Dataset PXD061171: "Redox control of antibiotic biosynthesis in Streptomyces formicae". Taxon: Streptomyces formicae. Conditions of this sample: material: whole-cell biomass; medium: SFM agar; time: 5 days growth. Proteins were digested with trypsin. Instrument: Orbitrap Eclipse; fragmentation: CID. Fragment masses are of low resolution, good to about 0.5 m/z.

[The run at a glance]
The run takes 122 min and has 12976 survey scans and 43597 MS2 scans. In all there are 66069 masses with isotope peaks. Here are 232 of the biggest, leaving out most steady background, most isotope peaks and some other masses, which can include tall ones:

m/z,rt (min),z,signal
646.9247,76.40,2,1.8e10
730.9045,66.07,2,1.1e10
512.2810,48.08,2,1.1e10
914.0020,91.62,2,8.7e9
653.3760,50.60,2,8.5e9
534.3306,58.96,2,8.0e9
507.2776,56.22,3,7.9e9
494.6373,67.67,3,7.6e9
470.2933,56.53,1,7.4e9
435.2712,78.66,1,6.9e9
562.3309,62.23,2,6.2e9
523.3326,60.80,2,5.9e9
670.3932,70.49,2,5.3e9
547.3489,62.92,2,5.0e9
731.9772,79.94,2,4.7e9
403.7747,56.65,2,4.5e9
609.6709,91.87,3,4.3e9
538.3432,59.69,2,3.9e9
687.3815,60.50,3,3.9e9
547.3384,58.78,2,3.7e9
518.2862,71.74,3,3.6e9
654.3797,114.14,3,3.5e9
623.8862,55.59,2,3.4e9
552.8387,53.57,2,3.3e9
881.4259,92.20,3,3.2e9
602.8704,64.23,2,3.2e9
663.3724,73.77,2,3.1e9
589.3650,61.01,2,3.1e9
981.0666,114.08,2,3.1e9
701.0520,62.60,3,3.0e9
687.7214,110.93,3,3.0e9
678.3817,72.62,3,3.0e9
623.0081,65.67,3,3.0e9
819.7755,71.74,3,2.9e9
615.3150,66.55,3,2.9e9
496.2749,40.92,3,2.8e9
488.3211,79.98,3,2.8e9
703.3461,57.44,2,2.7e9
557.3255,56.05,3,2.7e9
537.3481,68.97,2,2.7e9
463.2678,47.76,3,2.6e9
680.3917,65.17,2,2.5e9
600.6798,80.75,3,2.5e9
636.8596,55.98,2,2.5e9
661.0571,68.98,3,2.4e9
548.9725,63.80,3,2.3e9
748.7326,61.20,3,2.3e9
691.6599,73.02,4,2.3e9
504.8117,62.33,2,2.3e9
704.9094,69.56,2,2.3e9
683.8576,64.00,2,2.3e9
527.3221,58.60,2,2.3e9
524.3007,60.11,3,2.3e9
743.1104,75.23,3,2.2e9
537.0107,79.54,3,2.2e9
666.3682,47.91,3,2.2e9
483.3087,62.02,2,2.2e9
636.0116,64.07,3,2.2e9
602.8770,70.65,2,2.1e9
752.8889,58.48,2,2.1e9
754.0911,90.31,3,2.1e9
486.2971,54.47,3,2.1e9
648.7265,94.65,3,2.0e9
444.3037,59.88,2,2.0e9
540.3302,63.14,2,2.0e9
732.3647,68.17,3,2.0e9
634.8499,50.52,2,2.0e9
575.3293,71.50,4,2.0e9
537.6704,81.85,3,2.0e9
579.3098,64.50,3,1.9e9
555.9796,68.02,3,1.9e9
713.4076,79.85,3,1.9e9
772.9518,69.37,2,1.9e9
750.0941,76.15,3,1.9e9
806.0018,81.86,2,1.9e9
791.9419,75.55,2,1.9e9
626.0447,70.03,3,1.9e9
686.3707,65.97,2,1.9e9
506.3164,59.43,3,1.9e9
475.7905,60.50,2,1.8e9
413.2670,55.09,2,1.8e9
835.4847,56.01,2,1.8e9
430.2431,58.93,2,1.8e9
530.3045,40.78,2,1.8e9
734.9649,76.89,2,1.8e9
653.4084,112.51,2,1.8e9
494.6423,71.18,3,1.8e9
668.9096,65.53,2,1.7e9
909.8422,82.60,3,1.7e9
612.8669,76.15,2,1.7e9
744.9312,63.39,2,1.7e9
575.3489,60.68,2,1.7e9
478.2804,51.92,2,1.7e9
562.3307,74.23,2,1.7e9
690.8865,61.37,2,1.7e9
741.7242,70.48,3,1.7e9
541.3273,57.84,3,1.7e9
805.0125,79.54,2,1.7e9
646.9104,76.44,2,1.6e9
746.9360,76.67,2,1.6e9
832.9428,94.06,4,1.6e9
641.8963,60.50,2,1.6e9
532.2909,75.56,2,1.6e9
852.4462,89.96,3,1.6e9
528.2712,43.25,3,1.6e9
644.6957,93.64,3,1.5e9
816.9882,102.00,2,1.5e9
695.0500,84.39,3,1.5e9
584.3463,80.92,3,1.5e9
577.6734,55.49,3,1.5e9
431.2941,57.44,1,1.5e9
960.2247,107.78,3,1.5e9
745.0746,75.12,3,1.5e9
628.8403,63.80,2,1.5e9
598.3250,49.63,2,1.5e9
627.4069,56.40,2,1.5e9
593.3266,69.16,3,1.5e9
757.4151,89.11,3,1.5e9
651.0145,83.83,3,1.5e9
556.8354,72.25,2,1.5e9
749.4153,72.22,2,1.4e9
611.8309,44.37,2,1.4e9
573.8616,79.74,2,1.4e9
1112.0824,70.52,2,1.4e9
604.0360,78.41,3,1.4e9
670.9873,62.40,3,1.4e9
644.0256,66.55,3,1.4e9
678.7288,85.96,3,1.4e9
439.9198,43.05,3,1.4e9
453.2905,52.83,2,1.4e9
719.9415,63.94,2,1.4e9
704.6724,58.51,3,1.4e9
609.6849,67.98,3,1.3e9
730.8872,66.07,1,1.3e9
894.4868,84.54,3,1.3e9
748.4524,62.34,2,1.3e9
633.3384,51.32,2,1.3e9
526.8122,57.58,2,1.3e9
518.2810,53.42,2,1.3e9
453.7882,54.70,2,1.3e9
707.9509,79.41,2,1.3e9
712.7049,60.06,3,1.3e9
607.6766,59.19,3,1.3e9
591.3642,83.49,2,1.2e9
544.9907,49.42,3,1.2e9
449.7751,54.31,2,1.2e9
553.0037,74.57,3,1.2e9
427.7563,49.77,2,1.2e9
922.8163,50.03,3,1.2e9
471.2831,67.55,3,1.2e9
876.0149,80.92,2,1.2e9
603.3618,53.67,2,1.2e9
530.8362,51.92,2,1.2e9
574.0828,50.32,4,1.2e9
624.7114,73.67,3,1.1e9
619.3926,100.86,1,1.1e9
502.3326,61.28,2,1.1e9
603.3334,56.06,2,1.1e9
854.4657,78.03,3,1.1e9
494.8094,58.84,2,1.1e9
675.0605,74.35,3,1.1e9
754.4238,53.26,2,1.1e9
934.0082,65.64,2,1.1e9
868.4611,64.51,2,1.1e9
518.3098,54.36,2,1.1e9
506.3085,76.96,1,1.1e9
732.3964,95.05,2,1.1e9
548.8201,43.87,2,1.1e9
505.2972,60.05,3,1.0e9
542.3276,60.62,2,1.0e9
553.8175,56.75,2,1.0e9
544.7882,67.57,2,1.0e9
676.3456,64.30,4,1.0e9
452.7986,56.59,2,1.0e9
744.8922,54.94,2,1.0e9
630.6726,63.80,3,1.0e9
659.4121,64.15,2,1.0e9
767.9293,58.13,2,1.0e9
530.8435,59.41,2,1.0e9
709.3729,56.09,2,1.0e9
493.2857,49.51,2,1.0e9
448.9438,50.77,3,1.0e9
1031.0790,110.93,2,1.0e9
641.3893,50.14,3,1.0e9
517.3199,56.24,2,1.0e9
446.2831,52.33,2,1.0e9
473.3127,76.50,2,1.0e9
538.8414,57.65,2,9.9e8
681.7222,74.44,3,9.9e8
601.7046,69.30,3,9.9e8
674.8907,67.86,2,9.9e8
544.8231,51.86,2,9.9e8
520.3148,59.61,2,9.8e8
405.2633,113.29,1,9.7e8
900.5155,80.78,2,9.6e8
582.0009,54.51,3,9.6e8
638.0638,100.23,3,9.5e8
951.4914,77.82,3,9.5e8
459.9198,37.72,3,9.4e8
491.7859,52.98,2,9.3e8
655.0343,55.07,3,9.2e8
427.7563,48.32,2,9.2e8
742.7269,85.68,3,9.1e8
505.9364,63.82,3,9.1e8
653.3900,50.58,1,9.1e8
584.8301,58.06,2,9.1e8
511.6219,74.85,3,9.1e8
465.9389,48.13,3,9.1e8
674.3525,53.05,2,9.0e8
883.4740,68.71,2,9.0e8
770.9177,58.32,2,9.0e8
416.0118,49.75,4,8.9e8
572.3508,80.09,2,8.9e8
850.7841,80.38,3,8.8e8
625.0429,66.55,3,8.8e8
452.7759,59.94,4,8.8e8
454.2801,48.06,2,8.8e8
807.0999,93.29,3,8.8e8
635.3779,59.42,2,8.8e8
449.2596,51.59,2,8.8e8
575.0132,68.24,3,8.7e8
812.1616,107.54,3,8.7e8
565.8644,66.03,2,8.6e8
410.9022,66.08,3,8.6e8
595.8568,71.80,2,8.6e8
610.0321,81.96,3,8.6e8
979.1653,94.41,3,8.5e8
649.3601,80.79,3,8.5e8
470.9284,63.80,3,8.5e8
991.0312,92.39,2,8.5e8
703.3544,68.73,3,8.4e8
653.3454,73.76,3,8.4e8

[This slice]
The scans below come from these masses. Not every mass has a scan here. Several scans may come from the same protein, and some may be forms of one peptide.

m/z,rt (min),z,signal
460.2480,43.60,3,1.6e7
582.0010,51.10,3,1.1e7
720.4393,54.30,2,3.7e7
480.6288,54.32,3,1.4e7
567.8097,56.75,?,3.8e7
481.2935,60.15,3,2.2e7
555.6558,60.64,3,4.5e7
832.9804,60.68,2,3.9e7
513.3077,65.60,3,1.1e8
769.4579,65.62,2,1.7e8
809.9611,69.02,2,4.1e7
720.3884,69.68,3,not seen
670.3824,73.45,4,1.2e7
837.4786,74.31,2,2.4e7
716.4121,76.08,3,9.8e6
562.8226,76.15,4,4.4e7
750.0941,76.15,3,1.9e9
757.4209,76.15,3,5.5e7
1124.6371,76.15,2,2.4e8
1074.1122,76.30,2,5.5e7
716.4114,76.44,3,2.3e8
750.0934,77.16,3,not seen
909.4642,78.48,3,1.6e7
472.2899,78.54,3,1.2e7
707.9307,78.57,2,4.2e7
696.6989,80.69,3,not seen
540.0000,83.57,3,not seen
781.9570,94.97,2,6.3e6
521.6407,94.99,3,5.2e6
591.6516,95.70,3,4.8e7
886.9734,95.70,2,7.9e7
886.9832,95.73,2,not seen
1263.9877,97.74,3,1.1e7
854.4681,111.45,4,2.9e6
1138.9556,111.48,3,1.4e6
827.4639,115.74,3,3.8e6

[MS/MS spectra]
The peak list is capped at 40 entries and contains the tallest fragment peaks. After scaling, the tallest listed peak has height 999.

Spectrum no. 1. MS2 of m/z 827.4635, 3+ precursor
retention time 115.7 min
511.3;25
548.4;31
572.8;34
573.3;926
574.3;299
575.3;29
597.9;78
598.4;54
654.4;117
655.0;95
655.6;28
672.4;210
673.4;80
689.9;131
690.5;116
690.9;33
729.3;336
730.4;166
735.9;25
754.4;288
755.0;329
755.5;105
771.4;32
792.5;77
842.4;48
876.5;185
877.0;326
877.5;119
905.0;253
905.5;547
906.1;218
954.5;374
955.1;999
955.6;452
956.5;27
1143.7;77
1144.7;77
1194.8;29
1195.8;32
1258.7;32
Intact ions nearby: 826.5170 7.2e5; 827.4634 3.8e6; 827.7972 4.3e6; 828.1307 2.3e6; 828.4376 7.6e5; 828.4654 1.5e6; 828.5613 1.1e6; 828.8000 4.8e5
Explained peaks:
m/z 573.3: y5
m/z 672.4: y6 +V
m/z 729.3: y7 +G
m/z 842.4: y8 +L
m/z 1194.8: b9
m/z 689.9: b11++ +IA
m/z 754.4: b12++ +E
m/z 877.0: b14++ +ML
m/z 905.5: b15++ +G
m/z 955.1: b16++ +V
m/z 654.4: b10++ or y6-H2O
m/z 574.3: y5 13C
m/z 673.4: y6 13C
m/z 730.4: y7 13C
Call: [TMTpro]-IAEPLPVAVIAEMLGVPEGDR, 90%

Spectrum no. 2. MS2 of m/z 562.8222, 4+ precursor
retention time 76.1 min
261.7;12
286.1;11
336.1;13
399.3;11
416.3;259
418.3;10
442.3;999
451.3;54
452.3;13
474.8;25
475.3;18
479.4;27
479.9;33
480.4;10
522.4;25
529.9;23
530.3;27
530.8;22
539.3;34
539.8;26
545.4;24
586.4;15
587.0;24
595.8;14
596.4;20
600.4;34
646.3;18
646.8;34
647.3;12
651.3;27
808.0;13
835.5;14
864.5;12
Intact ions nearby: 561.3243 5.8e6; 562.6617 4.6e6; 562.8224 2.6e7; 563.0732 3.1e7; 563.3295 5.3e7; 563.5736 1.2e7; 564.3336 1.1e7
Explained peaks:
m/z 451.3: y1 +K[TMTpro]
m/z 522.4: y2 +A
m/z 479.4: y7++
m/z 529.9: y8++ +T
m/z 651.3: y10++ +EI
m/z 452.3: y1 13C
Call: [TMTpro]-TGDQELEITPPAGLAK[TMTpro], 90%

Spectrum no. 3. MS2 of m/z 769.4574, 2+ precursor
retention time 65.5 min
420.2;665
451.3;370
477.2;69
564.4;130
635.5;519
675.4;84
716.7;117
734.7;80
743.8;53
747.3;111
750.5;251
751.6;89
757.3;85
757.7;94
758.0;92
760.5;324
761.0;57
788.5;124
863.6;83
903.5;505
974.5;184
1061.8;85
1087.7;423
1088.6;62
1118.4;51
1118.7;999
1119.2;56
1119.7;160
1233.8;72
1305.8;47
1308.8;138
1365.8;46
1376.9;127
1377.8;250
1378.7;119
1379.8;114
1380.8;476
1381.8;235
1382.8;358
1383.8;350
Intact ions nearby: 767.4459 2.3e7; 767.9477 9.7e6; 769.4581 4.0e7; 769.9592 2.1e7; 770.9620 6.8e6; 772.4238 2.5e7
Explained peaks:
m/z 451.3: y1 +K[TMTpro]
m/z 564.4: y2 +I
m/z 635.5: y3 +A
m/z 750.5: y4 +D
m/z 863.6: y5 +I
m/z 1061.8: y7 +PT
m/z 1118.7: y8 +G
m/z 420.2: b1 +[TMTpro]-D
m/z 477.2: b2 +G
m/z 675.4: b4 +PT
m/z 788.5: b5 +I
m/z 903.5: b6 +D
m/z 974.5: b7 +A
m/z 1087.7: b8 +I
m/z 760.5: p-H2O++
m/z 751.6: y4 13C
m/z 1088.6: b8 13C
Call: [TMTpro]-DGPTIDAIK[TMTpro], 99%

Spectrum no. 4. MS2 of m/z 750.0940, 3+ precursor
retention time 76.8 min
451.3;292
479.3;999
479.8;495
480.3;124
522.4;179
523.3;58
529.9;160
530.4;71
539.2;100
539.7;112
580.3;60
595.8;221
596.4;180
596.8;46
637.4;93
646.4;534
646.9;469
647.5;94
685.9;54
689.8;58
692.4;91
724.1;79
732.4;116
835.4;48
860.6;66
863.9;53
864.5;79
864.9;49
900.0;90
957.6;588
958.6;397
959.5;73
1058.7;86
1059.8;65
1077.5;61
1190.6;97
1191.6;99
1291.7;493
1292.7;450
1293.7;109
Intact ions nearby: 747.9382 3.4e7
The same neutral mass as scan 2, in a different charge state. The peaks in common include scan 2's y1, y2, y7++ and y8++.
Explained peaks:
m/z 451.3: y1 +K[TMTpro]
m/z 522.4: y2 +A
m/z 692.4: y4 +GL
m/z 860.6: y6 +PA
m/z 957.6: y7 +P
m/z 479.3: y7++
m/z 1058.7: y8 +T
m/z 529.9: y8++
m/z 835.4: b5
m/z 1077.5: b7 +LE
m/z 539.2: b7++
m/z 1190.6: b8 +I
m/z 595.8: b8++
m/z 1291.7: b9 +T
m/z 646.4: b9++
m/z 863.9: b14++
m/z 900.0: b15++ +A
m/z 637.4: b9-H2O++
m/z 685.9: b10-H2O++
m/z 523.3: y2 13C
m/z 958.6: y7 13C
m/z 1059.8: y8 13C
m/z 1292.7: b9 13C
Call: [TMTpro]-TGDQELEITPPAGLAK[TMTpro], 99%

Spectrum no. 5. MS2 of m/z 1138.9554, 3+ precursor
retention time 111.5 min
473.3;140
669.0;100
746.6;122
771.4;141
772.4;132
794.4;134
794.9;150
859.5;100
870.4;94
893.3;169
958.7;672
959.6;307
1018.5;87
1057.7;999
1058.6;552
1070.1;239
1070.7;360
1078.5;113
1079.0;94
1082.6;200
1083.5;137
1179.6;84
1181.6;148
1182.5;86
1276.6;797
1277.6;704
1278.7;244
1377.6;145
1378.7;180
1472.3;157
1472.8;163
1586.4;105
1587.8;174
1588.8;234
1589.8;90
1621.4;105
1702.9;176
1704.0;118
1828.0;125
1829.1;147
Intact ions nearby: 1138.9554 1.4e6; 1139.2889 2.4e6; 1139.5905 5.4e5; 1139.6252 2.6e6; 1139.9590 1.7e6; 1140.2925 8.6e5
Explained peaks:
m/z 473.3: y5
m/z 772.4: y8 +AEV
m/z 1179.6: y11 +EFM
m/z 1276.6: y12 +P
m/z 1377.6: y13 +T
m/z 1587.8: y15 +PL
m/z 794.9: y15++
m/z 1702.9: y16 +D
m/z 746.6: b5
m/z 859.5: b6 +L
m/z 958.7: b7 +V
m/z 1057.7: b8 +V
m/z 1828.0: b16
m/z 1070.1: b19++ +PLT
m/z 1472.8: y14-H2O
m/z 959.6: b7 13C
m/z 1058.6: b8 13C
m/z 1277.6: y12 13C
m/z 1704.0: y16 13C
m/z 1829.1: b16 13C
Call: [TMTpro]-VASLALVVPTVTGAEDPLTPEFMAEVGGLAR, 90%

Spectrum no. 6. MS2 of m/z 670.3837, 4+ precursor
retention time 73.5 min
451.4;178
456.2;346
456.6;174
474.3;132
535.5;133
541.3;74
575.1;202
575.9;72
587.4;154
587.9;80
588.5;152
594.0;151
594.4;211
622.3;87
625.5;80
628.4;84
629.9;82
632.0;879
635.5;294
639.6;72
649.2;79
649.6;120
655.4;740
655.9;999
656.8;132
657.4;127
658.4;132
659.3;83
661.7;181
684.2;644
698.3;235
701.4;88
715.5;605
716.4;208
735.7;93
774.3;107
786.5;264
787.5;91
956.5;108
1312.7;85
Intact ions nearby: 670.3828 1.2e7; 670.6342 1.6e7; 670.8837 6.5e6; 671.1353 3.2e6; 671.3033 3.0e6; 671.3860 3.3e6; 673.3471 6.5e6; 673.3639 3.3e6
Explained peaks:
m/z 474.3: y4
m/z 587.4: y5 +L
m/z 658.4: y6 +A
m/z 715.5: y7 +G
m/z 786.5: y8 +A
m/z 956.5: y10 +GL
m/z 1312.7: y14
m/z 625.5: y16+++ +EK[TMTpro]
m/z 541.3: b2 +[TMTpro]-HV
m/z 684.2: b6++
m/z 575.1: b10+++
m/z 594.4: b11+++ +G
m/z 632.0: b12+++ +L
m/z 655.9: b13+++ +A
m/z 774.3: b17+++
m/z 698.3: b15+++ or y7-NH3
m/z 716.4: y7 13C
Call: [TMTpro]-HVYTEK[TMTpro]PSATGLAGALDLAR, 99%

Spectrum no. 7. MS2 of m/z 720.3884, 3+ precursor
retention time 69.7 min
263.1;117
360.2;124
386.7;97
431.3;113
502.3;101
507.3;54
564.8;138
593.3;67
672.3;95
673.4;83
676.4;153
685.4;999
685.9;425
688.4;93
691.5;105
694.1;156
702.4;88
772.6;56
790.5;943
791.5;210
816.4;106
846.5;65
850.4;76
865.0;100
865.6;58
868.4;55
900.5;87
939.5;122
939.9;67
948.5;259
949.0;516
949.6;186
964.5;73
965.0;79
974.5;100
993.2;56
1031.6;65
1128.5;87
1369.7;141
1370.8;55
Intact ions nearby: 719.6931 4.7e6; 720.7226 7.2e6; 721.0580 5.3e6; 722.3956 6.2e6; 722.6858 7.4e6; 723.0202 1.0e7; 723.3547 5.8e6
Explained peaks:
m/z 360.2: y4
m/z 431.3: y5 +A
m/z 502.3: y6 +A
m/z 688.4: y7 +W
m/z 816.4: y9 +GA
m/z 1128.5: y12 +PQS
m/z 564.8: y12++
m/z 593.3: y13++ +G
m/z 1369.7: y15 +PS
m/z 685.4: y15++
m/z 691.5: b4
m/z 790.5: b5 +V
m/z 974.5: b7 +PS
m/z 1031.6: b8 +G
m/z 672.3: b11++ +PQS
m/z 865.0: b15++
m/z 900.5: b16++ +A
m/z 965.0: b18++ +GA
m/z 993.2: b19++ +G
m/z 507.3: y11-H2O++
m/z 676.4: y15-H2O++
m/z 772.6: b5-H2O
m/z 791.5: b5 13C
m/z 1370.8: y15 13C
Call: [TMTpro]-ATLTVPSGPQSGAWAAGAGR, 99%

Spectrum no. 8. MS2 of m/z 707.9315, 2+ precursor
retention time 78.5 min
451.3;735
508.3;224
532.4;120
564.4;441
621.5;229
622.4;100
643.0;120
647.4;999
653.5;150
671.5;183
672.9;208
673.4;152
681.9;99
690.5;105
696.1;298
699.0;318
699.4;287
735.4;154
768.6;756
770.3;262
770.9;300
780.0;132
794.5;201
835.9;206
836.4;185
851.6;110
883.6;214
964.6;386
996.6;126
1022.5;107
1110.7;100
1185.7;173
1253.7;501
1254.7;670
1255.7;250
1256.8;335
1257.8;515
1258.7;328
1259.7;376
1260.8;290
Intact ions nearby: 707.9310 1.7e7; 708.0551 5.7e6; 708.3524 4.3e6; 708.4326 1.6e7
Explained peaks:
m/z 451.3: y1 +K[TMTpro]
m/z 564.4: y2 +L
m/z 621.5: y3 +G
m/z 768.6: y4 +F
m/z 883.6: y5 +D
m/z 996.6: y6 +L
m/z 532.4: b2 +[TMTpro]-NL
m/z 647.4: b3 +D
m/z 794.5: b4 +F
m/z 851.6: b5 +G
m/z 964.6: b6 +L
m/z 699.0: p-H2O++
m/z 622.4: y3 13C
Call: [TMTpro]-NLDFGLK[TMTpro], 99%

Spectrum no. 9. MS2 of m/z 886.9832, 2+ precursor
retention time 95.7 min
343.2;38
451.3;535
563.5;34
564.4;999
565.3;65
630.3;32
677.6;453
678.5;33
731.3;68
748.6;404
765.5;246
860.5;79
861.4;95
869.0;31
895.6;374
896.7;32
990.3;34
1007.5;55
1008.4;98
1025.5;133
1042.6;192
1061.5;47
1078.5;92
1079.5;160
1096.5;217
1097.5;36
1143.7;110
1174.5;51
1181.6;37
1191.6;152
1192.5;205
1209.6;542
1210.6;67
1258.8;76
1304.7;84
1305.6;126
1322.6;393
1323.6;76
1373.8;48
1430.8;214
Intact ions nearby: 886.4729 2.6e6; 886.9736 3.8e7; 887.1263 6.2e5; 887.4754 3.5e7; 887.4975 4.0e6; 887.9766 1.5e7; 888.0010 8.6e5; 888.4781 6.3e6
Explained peaks:
m/z 451.3: y1 +K[TMTpro]
m/z 564.4: y2 +L
m/z 677.6: y3 +I
m/z 748.6: y4 +A
m/z 895.6: y5 +F
m/z 1042.6: y6 +F
m/z 1143.7: y7 +T
m/z 1258.8: y8 +D
m/z 1373.8: y9 +D
m/z 1430.8: y10 +G
m/z 765.5: y11++ +V
m/z 343.2: b3 +NEV
m/z 630.3: b6 +GDD
m/z 731.3: b7 +T
m/z 1025.5: b9 +FF
m/z 1096.5: b10 +A
m/z 1209.6: b11 +I
m/z 1322.6: b12 +L
m/z 563.5: y7-H2O++
m/z 860.5: b8-H2O
m/z 861.4: b8-NH3
m/z 1007.5: b9-H2O
m/z 1008.4: b9-NH3
m/z 1078.5: b10-H2O
m/z 1079.5: b10-NH3
m/z 1191.6: b11-H2O
m/z 1192.5: b11-NH3
m/z 1304.7: b12-H2O
m/z 1305.6: b12-NH3
m/z 1181.6: a11
m/z 565.3: y2 13C
m/z 678.5: y3 13C
m/z 896.7: y5 13C
m/z 1097.5: b10 13C
m/z 1210.6: b11 13C
m/z 1323.6: b12 13C
Call: NEVGDDTFFAILK[TMTpro], 90%

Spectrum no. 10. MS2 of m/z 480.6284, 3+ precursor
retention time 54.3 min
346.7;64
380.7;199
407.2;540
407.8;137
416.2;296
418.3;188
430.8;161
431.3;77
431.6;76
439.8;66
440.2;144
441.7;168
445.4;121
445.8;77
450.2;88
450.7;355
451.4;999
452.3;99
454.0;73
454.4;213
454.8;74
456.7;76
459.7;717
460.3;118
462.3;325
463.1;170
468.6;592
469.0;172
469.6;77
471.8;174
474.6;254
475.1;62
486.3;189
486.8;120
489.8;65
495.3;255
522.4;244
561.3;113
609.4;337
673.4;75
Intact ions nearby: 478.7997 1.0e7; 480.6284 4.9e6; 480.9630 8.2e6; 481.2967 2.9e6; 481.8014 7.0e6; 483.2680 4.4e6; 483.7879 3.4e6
Explained peaks:
m/z 451.4: y1 +K[TMTpro]
m/z 522.4: y2 +A
m/z 609.4: y3 +S
m/z 418.3: b1 +[TMTpro]-L
m/z 380.7: b5++
m/z 416.2: b6++ +A
m/z 459.7: b7++ +S
m/z 495.3: b8++ +A
m/z 407.2: b6-H2O++
m/z 452.3: y1 13C
Call: [TMTpro]-LPSGTASAK[TMTpro], 99%

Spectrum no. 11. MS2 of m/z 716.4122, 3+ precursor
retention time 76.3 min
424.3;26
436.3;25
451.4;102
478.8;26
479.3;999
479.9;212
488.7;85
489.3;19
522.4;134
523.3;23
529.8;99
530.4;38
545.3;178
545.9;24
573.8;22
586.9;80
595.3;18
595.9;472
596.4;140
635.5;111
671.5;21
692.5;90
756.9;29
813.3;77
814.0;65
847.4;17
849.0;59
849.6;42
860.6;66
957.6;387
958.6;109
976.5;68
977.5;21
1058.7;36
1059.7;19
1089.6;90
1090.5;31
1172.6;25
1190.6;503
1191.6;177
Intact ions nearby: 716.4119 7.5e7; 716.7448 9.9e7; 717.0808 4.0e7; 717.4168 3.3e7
Relative to scan 2, this peptide measures about 101.04 Da lighter. Recurring here: that scan's y1, y2, y7++ and y8++.
Explained peaks:
m/z 451.4: y1 +K[TMTpro]
m/z 522.4: y2 +A
m/z 635.5: y3 +L
m/z 692.5: y4 +G
m/z 860.6: y6 +PA
m/z 957.6: y7 +P
m/z 479.3: y7++
m/z 1058.7: y8 +T
m/z 529.8: y8++
m/z 847.4: b5
m/z 976.5: b6 +E
m/z 488.7: b6++
m/z 1089.6: b7 +I
m/z 545.3: b7++
m/z 1190.6: b8 +T
m/z 595.9: b8++
m/z 756.9: b12++
m/z 849.0: b14++ +LA
m/z 1172.6: b8-H2O
m/z 523.3: y2 13C
m/z 958.6: y7 13C
m/z 977.5: b6 13C
m/z 1059.7: y8 13C
m/z 1090.5: b7 13C
m/z 1191.6: b8 13C
Call: [TMTpro]-GDQELEITPPAGLAK[TMTpro], 99%

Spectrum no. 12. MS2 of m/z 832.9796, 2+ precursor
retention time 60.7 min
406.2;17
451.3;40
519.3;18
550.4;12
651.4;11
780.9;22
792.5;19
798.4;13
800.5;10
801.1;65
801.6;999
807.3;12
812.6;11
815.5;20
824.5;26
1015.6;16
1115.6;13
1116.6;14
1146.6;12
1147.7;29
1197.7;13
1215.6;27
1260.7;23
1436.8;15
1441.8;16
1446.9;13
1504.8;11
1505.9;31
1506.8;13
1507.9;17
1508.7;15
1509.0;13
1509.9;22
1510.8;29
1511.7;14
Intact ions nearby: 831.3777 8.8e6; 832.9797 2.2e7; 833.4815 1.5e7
Explained peaks:
m/z 451.3: y1 +K[TMTpro]
m/z 550.4: y2 +V
m/z 651.4: y3 +T
m/z 1115.6: b8
Call: [TMTpro]-TIGGM[Oxidation]YATVK[TMTpro], 90%

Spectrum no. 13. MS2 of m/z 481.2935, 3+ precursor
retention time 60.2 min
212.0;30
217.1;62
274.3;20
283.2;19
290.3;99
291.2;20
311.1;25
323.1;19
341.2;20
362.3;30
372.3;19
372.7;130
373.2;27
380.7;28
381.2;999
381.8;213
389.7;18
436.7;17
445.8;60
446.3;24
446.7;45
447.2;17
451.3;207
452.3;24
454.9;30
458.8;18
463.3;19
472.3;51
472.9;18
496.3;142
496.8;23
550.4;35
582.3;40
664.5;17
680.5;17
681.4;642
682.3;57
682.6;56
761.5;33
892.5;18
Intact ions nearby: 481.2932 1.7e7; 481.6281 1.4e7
Explained peaks:
m/z 451.3: y1 +K[TMTpro]
m/z 550.4: y2 +V
m/z 664.5: y3 +N
m/z 761.5: y4 +P
m/z 381.2: y4++
m/z 362.3: b1 +[TMTpro]-G
m/z 582.3: b3 +GY
m/z 681.4: b4 +V
m/z 341.2: b4++
m/z 892.5: b6 +PN
m/z 496.3: b7++ +V
m/z 372.7: y4-NH3++ or y4-H2O++
m/z 452.3: y1 13C
m/z 682.3: b4 13C
Call: [TMTpro]-GGYVPNVK[TMTpro], 99%

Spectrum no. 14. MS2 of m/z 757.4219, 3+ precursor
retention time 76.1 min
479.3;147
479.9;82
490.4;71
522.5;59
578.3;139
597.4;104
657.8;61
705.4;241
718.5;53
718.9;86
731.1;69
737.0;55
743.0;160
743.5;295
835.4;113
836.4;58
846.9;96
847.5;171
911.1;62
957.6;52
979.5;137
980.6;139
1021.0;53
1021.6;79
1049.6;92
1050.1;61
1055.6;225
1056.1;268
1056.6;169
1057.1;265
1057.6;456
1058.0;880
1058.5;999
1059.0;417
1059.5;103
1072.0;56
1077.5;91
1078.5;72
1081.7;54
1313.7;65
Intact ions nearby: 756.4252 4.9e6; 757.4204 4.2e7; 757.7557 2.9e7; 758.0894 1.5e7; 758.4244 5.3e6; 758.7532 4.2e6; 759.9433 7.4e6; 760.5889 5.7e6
Explained peaks: none made
Call: no confident match

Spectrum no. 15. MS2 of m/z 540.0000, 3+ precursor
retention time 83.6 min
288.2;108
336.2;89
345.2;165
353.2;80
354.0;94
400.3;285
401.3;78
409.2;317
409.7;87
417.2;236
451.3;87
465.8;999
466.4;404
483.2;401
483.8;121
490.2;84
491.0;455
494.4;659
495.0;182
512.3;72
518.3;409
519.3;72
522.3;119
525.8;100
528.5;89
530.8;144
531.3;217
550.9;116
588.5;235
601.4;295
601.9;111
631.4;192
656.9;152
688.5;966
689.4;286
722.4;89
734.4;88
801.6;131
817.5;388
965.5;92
Explained peaks:
m/z 288.2: y2 +IR
m/z 417.2: y3 +E
m/z 518.3: y4 +T
m/z 631.4: y5 +I
m/z 688.5: y6 +G
m/z 801.6: y7 +L
m/z 588.5: b3 +[TMTpro]-IAV
m/z 817.5: b5 +TQ
m/z 409.2: b5++
m/z 494.4: b7++ +LG
m/z 550.9: b8++ +I
m/z 601.9: b9++ +T
m/z 722.4: b11++ +EI
m/z 400.3: y3-NH3
m/z 656.9: b10-H2O++
m/z 519.3: y4 13C
Call: [TMTpro]-IAVTQLGITEIR, 99%

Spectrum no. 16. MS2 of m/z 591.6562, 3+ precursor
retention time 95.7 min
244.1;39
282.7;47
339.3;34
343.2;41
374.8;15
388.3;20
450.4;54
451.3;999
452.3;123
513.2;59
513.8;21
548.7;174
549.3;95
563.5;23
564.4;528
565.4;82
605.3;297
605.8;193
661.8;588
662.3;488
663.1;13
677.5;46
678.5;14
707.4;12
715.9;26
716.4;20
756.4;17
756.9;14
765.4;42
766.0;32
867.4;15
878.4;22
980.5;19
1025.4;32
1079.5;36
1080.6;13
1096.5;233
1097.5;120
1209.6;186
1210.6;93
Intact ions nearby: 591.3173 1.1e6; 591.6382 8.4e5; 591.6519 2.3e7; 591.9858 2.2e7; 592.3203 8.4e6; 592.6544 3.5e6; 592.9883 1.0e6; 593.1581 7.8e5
The same neutral mass as scan 9, at another charge and at about the same time. Recurring here: that scan's b3, b9, b10, b11, y1, y2, y3 and y11++.
Explained peaks:
m/z 451.3: y1 +K[TMTpro]
m/z 564.4: y2 +L
m/z 282.7: y2++
m/z 677.5: y3 +I
m/z 339.3: y3++
m/z 715.9: y10++
m/z 765.4: y11++ +V
m/z 244.1: b2 +NE
m/z 343.2: b3 +V
m/z 878.4: b8
m/z 1025.4: b9 +F
m/z 513.2: b9++
m/z 1096.5: b10 +A
m/z 548.7: b10++
m/z 1209.6: b11 +I
m/z 605.3: b11++
m/z 661.8: b12++ +L
m/z 563.5: y7-H2O++
m/z 1079.5: b10-NH3
m/z 452.3: y1 13C
m/z 565.4: y2 13C
m/z 678.5: y3 13C
m/z 1080.6: b10-NH3 13C
m/z 1097.5: b10 13C
m/z 1210.6: b11 13C
Call: NEVGDDTFFAILK[TMTpro], 90%

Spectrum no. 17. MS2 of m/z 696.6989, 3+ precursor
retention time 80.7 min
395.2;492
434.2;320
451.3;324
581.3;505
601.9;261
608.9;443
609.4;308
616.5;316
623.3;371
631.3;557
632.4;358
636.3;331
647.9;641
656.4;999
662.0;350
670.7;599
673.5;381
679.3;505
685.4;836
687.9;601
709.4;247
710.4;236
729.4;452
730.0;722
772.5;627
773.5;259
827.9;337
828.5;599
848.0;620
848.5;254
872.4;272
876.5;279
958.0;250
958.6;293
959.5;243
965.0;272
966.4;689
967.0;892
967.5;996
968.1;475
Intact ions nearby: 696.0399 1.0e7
Explained peaks:
m/z 395.2: y3 +GYR
m/z 581.3: y4 +W
m/z 709.4: y5 +Q
m/z 872.4: y6 +Y
m/z 616.5: b3 +[TMTpro]-LVV
m/z 673.5: b4 +G
m/z 772.5: b5 +V
m/z 608.9: b9++
m/z 773.5: b5 13C
Call: [TMTpro]-LVVGVDQNSYQWGYR, 90%

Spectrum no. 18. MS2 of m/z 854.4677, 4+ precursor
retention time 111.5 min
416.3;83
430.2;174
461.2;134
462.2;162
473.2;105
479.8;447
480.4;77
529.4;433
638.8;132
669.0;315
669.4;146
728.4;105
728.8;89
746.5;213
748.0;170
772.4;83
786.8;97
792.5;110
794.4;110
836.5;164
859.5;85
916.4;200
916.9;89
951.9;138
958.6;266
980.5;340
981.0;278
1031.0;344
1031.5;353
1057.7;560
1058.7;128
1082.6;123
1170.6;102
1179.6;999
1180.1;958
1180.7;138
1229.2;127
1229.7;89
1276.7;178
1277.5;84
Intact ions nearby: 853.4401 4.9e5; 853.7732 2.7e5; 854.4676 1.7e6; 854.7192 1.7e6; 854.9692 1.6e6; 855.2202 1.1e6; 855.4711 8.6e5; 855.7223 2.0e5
Same neutral mass as scan 5, at another charge and at about the same time. Recurring here: that scan's b6, b7, b8, y5, y8, y11, y12 and y15++.
Explained peaks:
m/z 416.3: y4
m/z 473.2: y5 +G
m/z 772.4: y8 +AEV
m/z 1179.6: y11 +EFM
m/z 1276.7: y12 +P
m/z 638.8: y12++
m/z 794.4: y15++ +PLT
m/z 916.4: y17++ +ED
m/z 951.9: y18++ +A
m/z 980.5: y19++ +G
m/z 1031.5: y20++ +T
m/z 1180.1: y23++ +PTV
m/z 1229.2: y24++ +V
m/z 746.5: b5
m/z 859.5: b6 +L
m/z 958.6: b7 +V
m/z 479.8: b7++
m/z 1057.7: b8 +V
m/z 529.4: b8++
m/z 1170.6: y23-H2O++
m/z 728.4: b5-H2O or b12++
m/z 1058.7: b8 13C
m/z 1277.5: y12 13C
Call: [TMTpro]-VASLALVVPTVTGAEDPLTPEFMAEVGGLAR, 90%

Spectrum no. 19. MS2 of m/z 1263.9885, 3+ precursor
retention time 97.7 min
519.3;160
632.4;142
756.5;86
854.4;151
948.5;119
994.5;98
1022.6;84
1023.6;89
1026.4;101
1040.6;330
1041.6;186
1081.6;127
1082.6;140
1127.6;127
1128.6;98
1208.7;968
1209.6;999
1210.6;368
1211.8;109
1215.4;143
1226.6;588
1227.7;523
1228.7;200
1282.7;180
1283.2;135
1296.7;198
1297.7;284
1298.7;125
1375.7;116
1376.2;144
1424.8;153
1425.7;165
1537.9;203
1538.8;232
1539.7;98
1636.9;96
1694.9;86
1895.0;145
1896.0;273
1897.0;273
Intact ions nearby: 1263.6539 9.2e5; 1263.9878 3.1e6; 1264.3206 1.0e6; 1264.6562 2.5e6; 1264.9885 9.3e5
Explained peaks:
m/z 1082.6: y7
m/z 1210.6: y8 +Q
m/z 1297.7: y9 +S
m/z 1425.7: y10 +Q
m/z 1538.8: y11 +L
m/z 1694.9: y13 +GV
m/z 1896.0: y15 +SN
m/z 1282.7: y22++
m/z 1376.2: y24++ +SV
m/z 854.4: b5
m/z 1127.6: b8 +SVS
m/z 1226.6: b9 +V
m/z 1895.0: b16
m/z 1022.6: b7-H2O
m/z 1023.6: b7-NH3
m/z 1208.7: b9-H2O
m/z 1209.6: b9-NH3
m/z 948.5: y15++ or b16++
m/z 1040.6: b7 or y17++
m/z 1128.6: b8 13C
m/z 1211.8: y8 13C
m/z 1227.7: b9 13C
m/z 1298.7: y9 13C
m/z 1539.7: y11 13C
m/z 1897.0: y15 13C
Call: [TMTpro]-ATYDVSVSVPDGSQAISNGVLQSQSSK[TMTpro]LGWT, 90%

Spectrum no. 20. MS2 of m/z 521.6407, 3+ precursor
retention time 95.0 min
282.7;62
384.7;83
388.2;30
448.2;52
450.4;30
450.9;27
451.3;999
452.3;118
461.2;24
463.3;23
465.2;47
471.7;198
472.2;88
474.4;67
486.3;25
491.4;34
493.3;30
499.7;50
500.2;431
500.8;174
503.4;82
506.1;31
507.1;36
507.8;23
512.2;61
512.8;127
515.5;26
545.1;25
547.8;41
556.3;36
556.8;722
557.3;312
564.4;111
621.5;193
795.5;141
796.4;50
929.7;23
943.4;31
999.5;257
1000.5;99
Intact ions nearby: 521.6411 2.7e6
Relative to scan 8, the neutral mass is about 148.05 Da heavier. Recurring here: that scan's y1, y2 and y3. Shifted by that mass: that scan's b3 to 795.5 (b4 here), b5 to 999.5 (b6 here).
Explained peaks:
m/z 451.3: y1 +K[TMTpro]
m/z 564.4: y2 +L
m/z 282.7: y2++
m/z 621.5: y3 +G
m/z 384.7: y4++ +F
m/z 556.3: y7++ +N[Deamidated]LD
m/z 795.5: b4
m/z 471.7: b5++ +F
m/z 999.5: b6 +G
m/z 500.2: b6++
m/z 557.3: b7++ +L
m/z 491.4: b6-H2O++
m/z 796.4: b4 13C
m/z 1000.5: b6 13C
Call: [TMTpro]-FN[Deamidated]LDFGLK[TMTpro], 95%

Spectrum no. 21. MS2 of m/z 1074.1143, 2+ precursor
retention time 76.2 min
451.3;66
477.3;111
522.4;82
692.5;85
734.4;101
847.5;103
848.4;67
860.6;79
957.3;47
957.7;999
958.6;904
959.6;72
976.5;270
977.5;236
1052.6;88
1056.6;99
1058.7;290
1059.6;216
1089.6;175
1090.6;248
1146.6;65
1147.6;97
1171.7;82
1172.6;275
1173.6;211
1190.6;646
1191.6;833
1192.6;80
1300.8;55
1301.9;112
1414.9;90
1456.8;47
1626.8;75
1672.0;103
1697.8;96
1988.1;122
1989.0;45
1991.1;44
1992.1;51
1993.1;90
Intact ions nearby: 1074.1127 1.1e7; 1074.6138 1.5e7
Same neutral mass as scan 11, in a different charge state and at about the same time. Recurring here: that scan's b7, b8, y1, y2, y4, y6, y7 and y8.
Explained peaks:
m/z 451.3: y1 +K[TMTpro]
m/z 522.4: y2 +A
m/z 692.5: y4 +GL
m/z 860.6: y6 +PA
m/z 957.7: y7 +P
m/z 1058.7: y8 +T
m/z 1171.7: y9 +I
m/z 1300.8: y10 +E
m/z 477.3: b2 +[TMTpro]-GD
m/z 734.4: b4 +QE
m/z 847.5: b5 +L
m/z 976.5: b6 +E
m/z 1089.6: b7 +I
m/z 1190.6: b8 +T
m/z 1172.6: b8-H2O
m/z 848.4: b5 13C
m/z 1059.6: y8 13C
Call: [TMTpro]-GDQELEITPPAGLAK[TMTpro], 99%

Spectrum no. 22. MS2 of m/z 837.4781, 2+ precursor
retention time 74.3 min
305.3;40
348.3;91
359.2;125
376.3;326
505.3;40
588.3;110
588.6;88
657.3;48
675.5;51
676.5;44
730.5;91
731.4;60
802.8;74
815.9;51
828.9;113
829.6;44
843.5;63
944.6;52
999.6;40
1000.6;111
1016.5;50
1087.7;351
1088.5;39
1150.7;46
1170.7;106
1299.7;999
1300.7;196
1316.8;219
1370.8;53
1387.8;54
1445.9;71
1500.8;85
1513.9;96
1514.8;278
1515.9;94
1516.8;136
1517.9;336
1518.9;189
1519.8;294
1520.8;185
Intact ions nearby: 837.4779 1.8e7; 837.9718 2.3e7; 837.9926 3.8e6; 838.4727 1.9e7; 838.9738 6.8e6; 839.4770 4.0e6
Explained peaks:
m/z 359.2: y3 +ALR
m/z 843.5: y8
m/z 376.3: b1 +[TMTpro]-A
m/z 505.3: b2 +E
m/z 675.5: b4 +GI
m/z 348.3: a1
Call: [TMTpro]-AEGIGVGEAVQALR, 90%

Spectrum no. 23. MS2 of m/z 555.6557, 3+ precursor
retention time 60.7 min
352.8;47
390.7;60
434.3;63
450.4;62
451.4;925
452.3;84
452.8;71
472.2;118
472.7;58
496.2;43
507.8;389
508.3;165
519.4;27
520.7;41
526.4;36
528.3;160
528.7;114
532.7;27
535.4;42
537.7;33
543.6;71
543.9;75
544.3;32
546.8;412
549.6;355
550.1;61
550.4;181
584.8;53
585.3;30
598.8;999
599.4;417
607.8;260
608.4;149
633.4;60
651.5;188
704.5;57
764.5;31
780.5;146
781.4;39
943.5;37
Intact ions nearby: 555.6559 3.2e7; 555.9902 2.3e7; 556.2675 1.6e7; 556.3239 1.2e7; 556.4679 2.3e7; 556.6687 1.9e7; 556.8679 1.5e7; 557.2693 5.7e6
The same neutral mass as scan 12, at another charge and at about the same time. Recurring here: that scan's y1, y2 and y3.
Explained peaks:
m/z 451.4: y1 +K[TMTpro]
m/z 550.4: y2 +V
m/z 651.5: y3 +T
m/z 519.4: b2 +[TMTpro]-TI
m/z 633.4: b4 +GG
m/z 780.5: b5 +M[Oxidation]
m/z 390.7: b5++
m/z 943.5: b6 +Y
m/z 472.2: b6++
m/z 507.8: b7++ +A
m/z 607.8: b9++ +TV
m/z 704.5: y4-H2O
m/z 598.8: b9-H2O++
m/z 549.6: p-H2O+++
m/z 452.3: y1 13C
m/z 781.4: b5 13C
Call: [TMTpro]-TIGGM[Oxidation]YATVK[TMTpro], 99%

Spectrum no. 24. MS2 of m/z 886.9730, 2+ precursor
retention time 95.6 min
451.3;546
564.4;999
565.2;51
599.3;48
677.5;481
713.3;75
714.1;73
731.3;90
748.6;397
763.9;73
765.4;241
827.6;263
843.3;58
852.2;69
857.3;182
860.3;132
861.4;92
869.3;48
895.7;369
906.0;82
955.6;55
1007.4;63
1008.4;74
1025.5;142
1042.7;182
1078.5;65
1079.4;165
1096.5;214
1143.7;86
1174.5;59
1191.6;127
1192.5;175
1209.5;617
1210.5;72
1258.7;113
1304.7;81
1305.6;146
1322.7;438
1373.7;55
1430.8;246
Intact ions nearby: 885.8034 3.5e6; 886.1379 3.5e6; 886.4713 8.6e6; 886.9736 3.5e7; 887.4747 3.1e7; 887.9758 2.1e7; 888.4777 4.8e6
The same neutral mass as scan 16, at another charge and at about the same time. The peaks in common include scan 16's b9, b10, b11, y1, y2, y3 and y11++.
Explained peaks:
m/z 451.3: y1 +K[TMTpro]
m/z 564.4: y2 +L
m/z 677.5: y3 +I
m/z 748.6: y4 +A
m/z 895.7: y5 +F
m/z 1042.7: y6 +F
m/z 1143.7: y7 +T
m/z 1258.7: y8 +D
m/z 1373.7: y9 +D
m/z 1430.8: y10 +G
m/z 765.4: y11++ +V
m/z 731.3: b7
m/z 1025.5: b9 +FF
m/z 1096.5: b10 +A
m/z 1209.5: b11 +I
m/z 1322.7: b12 +L
m/z 713.3: b7-H2O
m/z 860.3: b8-H2O
m/z 1007.4: b9-H2O
m/z 1008.4: b9-NH3
m/z 1078.5: b10-H2O
m/z 1079.4: b10-NH3
m/z 1191.6: b11-H2O
m/z 1192.5: b11-NH3
m/z 1304.7: b12-H2O
m/z 1305.6: b12-NH3
m/z 1210.5: b11 13C
Call: NEVGDDTFFAILK[TMTpro], 99%

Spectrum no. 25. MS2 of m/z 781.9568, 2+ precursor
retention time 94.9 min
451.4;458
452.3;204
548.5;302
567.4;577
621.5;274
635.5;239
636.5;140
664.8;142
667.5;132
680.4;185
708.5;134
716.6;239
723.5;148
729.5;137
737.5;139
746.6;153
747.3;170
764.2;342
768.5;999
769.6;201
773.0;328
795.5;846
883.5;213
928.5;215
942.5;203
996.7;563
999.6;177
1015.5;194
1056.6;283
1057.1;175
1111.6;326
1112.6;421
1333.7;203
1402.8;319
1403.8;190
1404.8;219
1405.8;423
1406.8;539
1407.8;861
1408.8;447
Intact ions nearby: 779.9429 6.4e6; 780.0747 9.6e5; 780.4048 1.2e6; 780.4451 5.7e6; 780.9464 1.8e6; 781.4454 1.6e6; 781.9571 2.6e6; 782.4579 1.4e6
Same neutral mass as scan 20, at another charge and at about the same time. Recurring here: that scan's b4, b6, y1 and y3.
Explained peaks:
m/z 451.4: y1 +K[TMTpro]
m/z 621.5: y3 +GL
m/z 768.5: y4 +F
m/z 883.5: y5 +D
m/z 996.7: y6 +L
m/z 1111.6: y7 +N[Deamidated]
m/z 452.3: b1 +[TMTpro]-F
m/z 567.4: b2 +N[Deamidated]
m/z 680.4: b3 +L
m/z 795.5: b4 +D
m/z 942.5: b5 +F
m/z 999.6: b6 +G
m/z 1112.6: b7 +L
m/z 773.0: p-H2O++
m/z 769.6: y4 13C
Call: [TMTpro]-FN[Deamidated]LDFGLK[TMTpro], 99%

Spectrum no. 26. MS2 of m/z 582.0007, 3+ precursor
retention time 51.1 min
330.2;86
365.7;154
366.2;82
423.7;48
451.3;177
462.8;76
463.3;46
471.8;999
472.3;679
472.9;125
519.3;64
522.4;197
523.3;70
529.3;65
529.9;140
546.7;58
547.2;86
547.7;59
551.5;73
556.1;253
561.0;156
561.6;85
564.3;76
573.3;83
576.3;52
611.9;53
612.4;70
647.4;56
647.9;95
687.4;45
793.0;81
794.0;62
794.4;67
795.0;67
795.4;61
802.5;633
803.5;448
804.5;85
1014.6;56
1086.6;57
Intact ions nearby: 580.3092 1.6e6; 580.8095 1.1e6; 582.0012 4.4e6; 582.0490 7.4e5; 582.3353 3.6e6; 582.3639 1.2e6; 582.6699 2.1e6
Explained peaks:
m/z 451.3: y1 +K[TMTpro]
m/z 522.4: y2 +A
m/z 330.2: y3++ +H
m/z 365.7: y4++ +A
m/z 471.8: y6++ +PD
m/z 529.3: y7++ +D
m/z 519.3: b2 +[TMTpro]-TL
m/z 687.4: b4 +PA
m/z 802.5: b5 +D
m/z 1014.6: b7 +PD
m/z 611.9: b9++ +AH
m/z 647.4: b10++ +A
m/z 462.8: y6-H2O++
m/z 556.1: y8-H2O++
m/z 576.3: p-H2O+++
m/z 523.3: y2 13C
Call: [TMTpro]-TLPADPDAHAK[TMTpro], 99%

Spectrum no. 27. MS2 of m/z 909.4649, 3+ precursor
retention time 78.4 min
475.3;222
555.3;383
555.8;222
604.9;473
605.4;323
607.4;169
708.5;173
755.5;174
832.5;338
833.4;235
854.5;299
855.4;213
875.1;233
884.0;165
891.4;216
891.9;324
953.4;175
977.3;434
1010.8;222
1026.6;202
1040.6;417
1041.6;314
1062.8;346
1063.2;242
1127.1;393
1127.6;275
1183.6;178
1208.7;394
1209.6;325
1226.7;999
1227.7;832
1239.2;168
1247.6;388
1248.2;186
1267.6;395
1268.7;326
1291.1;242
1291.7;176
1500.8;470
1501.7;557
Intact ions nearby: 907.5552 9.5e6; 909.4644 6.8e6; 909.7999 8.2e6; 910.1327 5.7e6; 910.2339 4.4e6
Against scan 19, this peptide measures about 1063.57 Da lighter. The peaks in common include scan 19's b5 and b9. Shifted by that mass: scan 19's y11 to 475.3 (y4 here), y15 to 832.5 (y8 here).
Explained peaks:
m/z 475.3: y4
m/z 832.5: y8
m/z 1500.8: y15
m/z 755.5: b4
m/z 854.5: b5 +V
m/z 1040.6: b7 +SV
m/z 1226.7: b9 +SV
m/z 891.9: b15++
m/z 1127.1: b20++
m/z 1183.6: b21++ +L
m/z 1247.6: b22++ +Q
m/z 1291.1: b23++ +S
m/z 1208.7: b9-H2O
m/z 1127.6: b8 or y11-NH3
m/z 833.4: y8 13C
m/z 1041.6: b7 13C
m/z 1209.6: b9-H2O 13C
m/z 1227.7: b9 13C
Call: [TMTpro]-ATYDVSVSVPDGSQAISNGVLQSQ, 90%

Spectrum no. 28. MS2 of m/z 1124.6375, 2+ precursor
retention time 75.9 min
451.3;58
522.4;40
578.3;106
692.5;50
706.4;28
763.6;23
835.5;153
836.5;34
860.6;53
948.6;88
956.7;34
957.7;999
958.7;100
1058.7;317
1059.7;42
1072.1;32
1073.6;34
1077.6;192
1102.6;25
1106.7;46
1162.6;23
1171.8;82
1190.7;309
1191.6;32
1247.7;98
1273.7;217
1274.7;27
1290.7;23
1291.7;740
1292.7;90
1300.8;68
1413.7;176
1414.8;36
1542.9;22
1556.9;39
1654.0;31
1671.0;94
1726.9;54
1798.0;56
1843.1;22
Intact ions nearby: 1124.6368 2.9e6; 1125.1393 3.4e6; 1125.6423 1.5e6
The same neutral mass as scan 4, at another charge. Shared peaks include that scan's b8, b9, y1, y2, y4, y6, y7 and y8.
Explained peaks:
m/z 451.3: y1 +K[TMTpro]
m/z 522.4: y2 +A
m/z 692.5: y4 +GL
m/z 763.6: y5 +A
m/z 860.6: y6 +P
m/z 957.7: y7 +P
m/z 1058.7: y8 +T
m/z 1171.8: y9 +I
m/z 1300.8: y10 +E
m/z 1413.7: y11 +L
m/z 1542.9: y12 +E
m/z 1671.0: y13 +Q
m/z 1843.1: y15 +GD
m/z 578.3: b3 +[TMTpro]-TGD
m/z 706.4: b4 +Q
m/z 835.5: b5 +E
m/z 948.6: b6 +L
m/z 1077.6: b7 +E
m/z 1190.7: b8 +I
m/z 1291.7: b9 +T
m/z 1556.9: b12 +PPA
m/z 1726.9: b14 +GL
m/z 1798.0: b15 +A
m/z 1654.0: y13-NH3
m/z 1273.7: b9-H2O
m/z 1162.6: a8
m/z 836.5: b5 13C
m/z 958.7: y7 13C
m/z 1191.6: b8 13C
m/z 1292.7: b9 13C
m/z 1414.8: y11 13C
Call: [TMTpro]-TGDQELEITPPAGLAK[TMTpro], 99%

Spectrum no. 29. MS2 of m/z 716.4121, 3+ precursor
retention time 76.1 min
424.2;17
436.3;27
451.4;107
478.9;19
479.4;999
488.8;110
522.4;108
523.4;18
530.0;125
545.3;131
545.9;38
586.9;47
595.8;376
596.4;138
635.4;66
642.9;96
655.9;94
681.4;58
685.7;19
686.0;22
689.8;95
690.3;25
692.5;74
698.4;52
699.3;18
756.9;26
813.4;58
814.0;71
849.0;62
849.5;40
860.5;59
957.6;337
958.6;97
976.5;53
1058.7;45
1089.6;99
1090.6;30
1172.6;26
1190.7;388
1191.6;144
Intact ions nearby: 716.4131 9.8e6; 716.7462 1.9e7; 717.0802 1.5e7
The same precursor as scan 11 and at about the same time. The peaks in common include scan 11's y1, y2, y4, y6, y7, y7++, y8 and y8++.
Explained peaks:
m/z 451.4: y1 +K[TMTpro]
m/z 522.4: y2 +A
m/z 692.5: y4 +GL
m/z 860.5: y6 +PA
m/z 957.6: y7 +P
m/z 479.4: y7++
m/z 1058.7: y8 +T
m/z 530.0: y8++
m/z 976.5: b6
m/z 488.8: b6++
m/z 1089.6: b7 +I
m/z 545.3: b7++
m/z 1190.7: b8 +T
m/z 595.8: b8++
m/z 756.9: b12++
m/z 813.4: b13++ +L
m/z 849.0: b14++ +A
m/z 698.4: y11-H2O++
m/z 1172.6: b8-H2O
m/z 523.4: y2 13C
m/z 958.6: y7 13C
m/z 1090.6: b7 13C
m/z 1191.6: b8 13C
Call: [TMTpro]-GDQELEITPPAGLAK[TMTpro], 99%

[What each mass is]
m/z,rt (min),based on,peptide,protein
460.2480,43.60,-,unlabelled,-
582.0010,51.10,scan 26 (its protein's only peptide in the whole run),[TMTpro]-TLPADPDAHAK[TMTpro],Putative integral membrane protein (A0A291QBJ5) (rests on one peptide)
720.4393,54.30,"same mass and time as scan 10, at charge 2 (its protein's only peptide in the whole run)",[TMTpro]-LPSGTASAK[TMTpro],Sugar ABC transporter sugar-binding protein (A0A291QHK6) (rests on one peptide)
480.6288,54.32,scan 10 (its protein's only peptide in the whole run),[TMTpro]-LPSGTASAK[TMTpro],Sugar ABC transporter sugar-binding protein (A0A291QHK6) (rests on one peptide)
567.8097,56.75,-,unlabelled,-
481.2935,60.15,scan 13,[TMTpro]-GGYVPNVK[TMTpro],Aminopeptidase N (A0A291QL00)
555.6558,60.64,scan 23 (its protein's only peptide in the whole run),[TMTpro]-TIGGM[Oxidation]YATVK[TMTpro],Preprotein translocase subunit YajC (A0A291Q3N5) (rests on one peptide)
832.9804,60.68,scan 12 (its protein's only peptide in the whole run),[TMTpro]-TIGGM[Oxidation]YATVK[TMTpro],Preprotein translocase subunit YajC (A0A291Q3N5) (rests on one peptide)
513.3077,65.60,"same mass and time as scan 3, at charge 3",[TMTpro]-DGPTIDAIK[TMTpro],Sugar-binding protein (A0A291Q8S0)
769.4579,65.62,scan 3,[TMTpro]-DGPTIDAIK[TMTpro],Sugar-binding protein (A0A291Q8S0)
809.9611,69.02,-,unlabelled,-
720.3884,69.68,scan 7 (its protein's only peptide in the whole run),[TMTpro]-ATLTVPSGPQSGAWAAGAGR,"Phenylacetate-CoA oxygenase, PaaI subunit (A0A291QC34) (rests on one peptide)"
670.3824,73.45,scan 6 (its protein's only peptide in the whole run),[TMTpro]-HVYTEK[TMTpro]PSATGLAGALDLAR,Glucose-fructose oxidoreductase (A0A291Q903) (rests on one peptide)
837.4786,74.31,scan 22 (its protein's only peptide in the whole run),[TMTpro]-AEGIGVGEAVQALR,Trypsin-co-occurring domain-containing protein (A0A291QIP9) (rests on one peptide)
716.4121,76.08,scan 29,[TMTpro]-GDQELEITPPAGLAK[TMTpro],Aminopeptidase N (A0A291QL00)
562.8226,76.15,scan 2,[TMTpro]-TGDQELEITPPAGLAK[TMTpro],Aminopeptidase N (A0A291QL00)
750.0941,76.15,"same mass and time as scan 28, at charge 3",[TMTpro]-TGDQELEITPPAGLAK[TMTpro],Aminopeptidase N (A0A291QL00)
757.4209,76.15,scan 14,unlabelled,-
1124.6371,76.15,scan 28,[TMTpro]-TGDQELEITPPAGLAK[TMTpro],Aminopeptidase N (A0A291QL00)
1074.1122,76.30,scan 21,[TMTpro]-GDQELEITPPAGLAK[TMTpro],Aminopeptidase N (A0A291QL00)
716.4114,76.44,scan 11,[TMTpro]-GDQELEITPPAGLAK[TMTpro],Aminopeptidase N (A0A291QL00)
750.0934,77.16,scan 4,[TMTpro]-TGDQELEITPPAGLAK[TMTpro],Aminopeptidase N (A0A291QL00)
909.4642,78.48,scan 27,[TMTpro]-ATYDVSVSVPDGSQAISNGVLQSQ,Aminopeptidase N (A0A291QL00)
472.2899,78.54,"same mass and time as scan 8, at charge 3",[TMTpro]-NLDFGLK[TMTpro],Aminopeptidase N (A0A291QL00)
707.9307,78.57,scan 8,[TMTpro]-NLDFGLK[TMTpro],Aminopeptidase N (A0A291QL00)
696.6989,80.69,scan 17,[TMTpro]-LVVGVDQNSYQWGYR,Sugar-binding protein (A0A291Q8S0)
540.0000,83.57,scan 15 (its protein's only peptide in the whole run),[TMTpro]-IAVTQLGITEIR,moaA (rests on one peptide)
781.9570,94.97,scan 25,[TMTpro]-FN[Deamidated]LDFGLK[TMTpro],Aminopeptidase N (A0A291QL00)
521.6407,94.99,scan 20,[TMTpro]-FN[Deamidated]LDFGLK[TMTpro],Aminopeptidase N (A0A291QL00)
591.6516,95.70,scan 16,NEVGDDTFFAILK[TMTpro],Aminopeptidase N (A0A291QL00)
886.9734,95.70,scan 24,NEVGDDTFFAILK[TMTpro],Aminopeptidase N (A0A291QL00)
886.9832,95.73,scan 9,NEVGDDTFFAILK[TMTpro],Aminopeptidase N (A0A291QL00)
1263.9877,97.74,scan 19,[TMTpro]-ATYDVSVSVPDGSQAISNGVLQSQSSK[TMTpro]LGWT,Aminopeptidase N (A0A291QL00)
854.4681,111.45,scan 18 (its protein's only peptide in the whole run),[TMTpro]-VASLALVVPTVTGAEDPLTPEFMAEVGGLAR,Alpha/beta hydrolase fold (A0A291QKM5) (rests on one peptide)
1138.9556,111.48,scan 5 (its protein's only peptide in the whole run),[TMTpro]-VASLALVVPTVTGAEDPLTPEFMAEVGGLAR,Alpha/beta hydrolase fold (A0A291QKM5) (rests on one peptide)
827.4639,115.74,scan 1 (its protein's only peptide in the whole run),[TMTpro]-IAEPLPVAVIAEMLGVPEGDR,Putative cytochrome P450 hydroxylase (A0A291QC48) (rests on one peptide)

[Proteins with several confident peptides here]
- Scans 2, 4, 8, 9, 11, 13, 16, 19, 20, 21, 24, 25, 27, 28 and 29: 8 peptides of Aminopeptidase N (KY5_7107c, A0A291QL00). These scans cover residues 81-88, 104-119, 174-204, 281-288 and 407-419 of its 505 residues.
- Scans 3 and 17: 2 peptides of Sugar-binding protein (KY5_2806, A0A291Q8S0). These scans cover residues 76-84 and 91-105 of its 331 residues.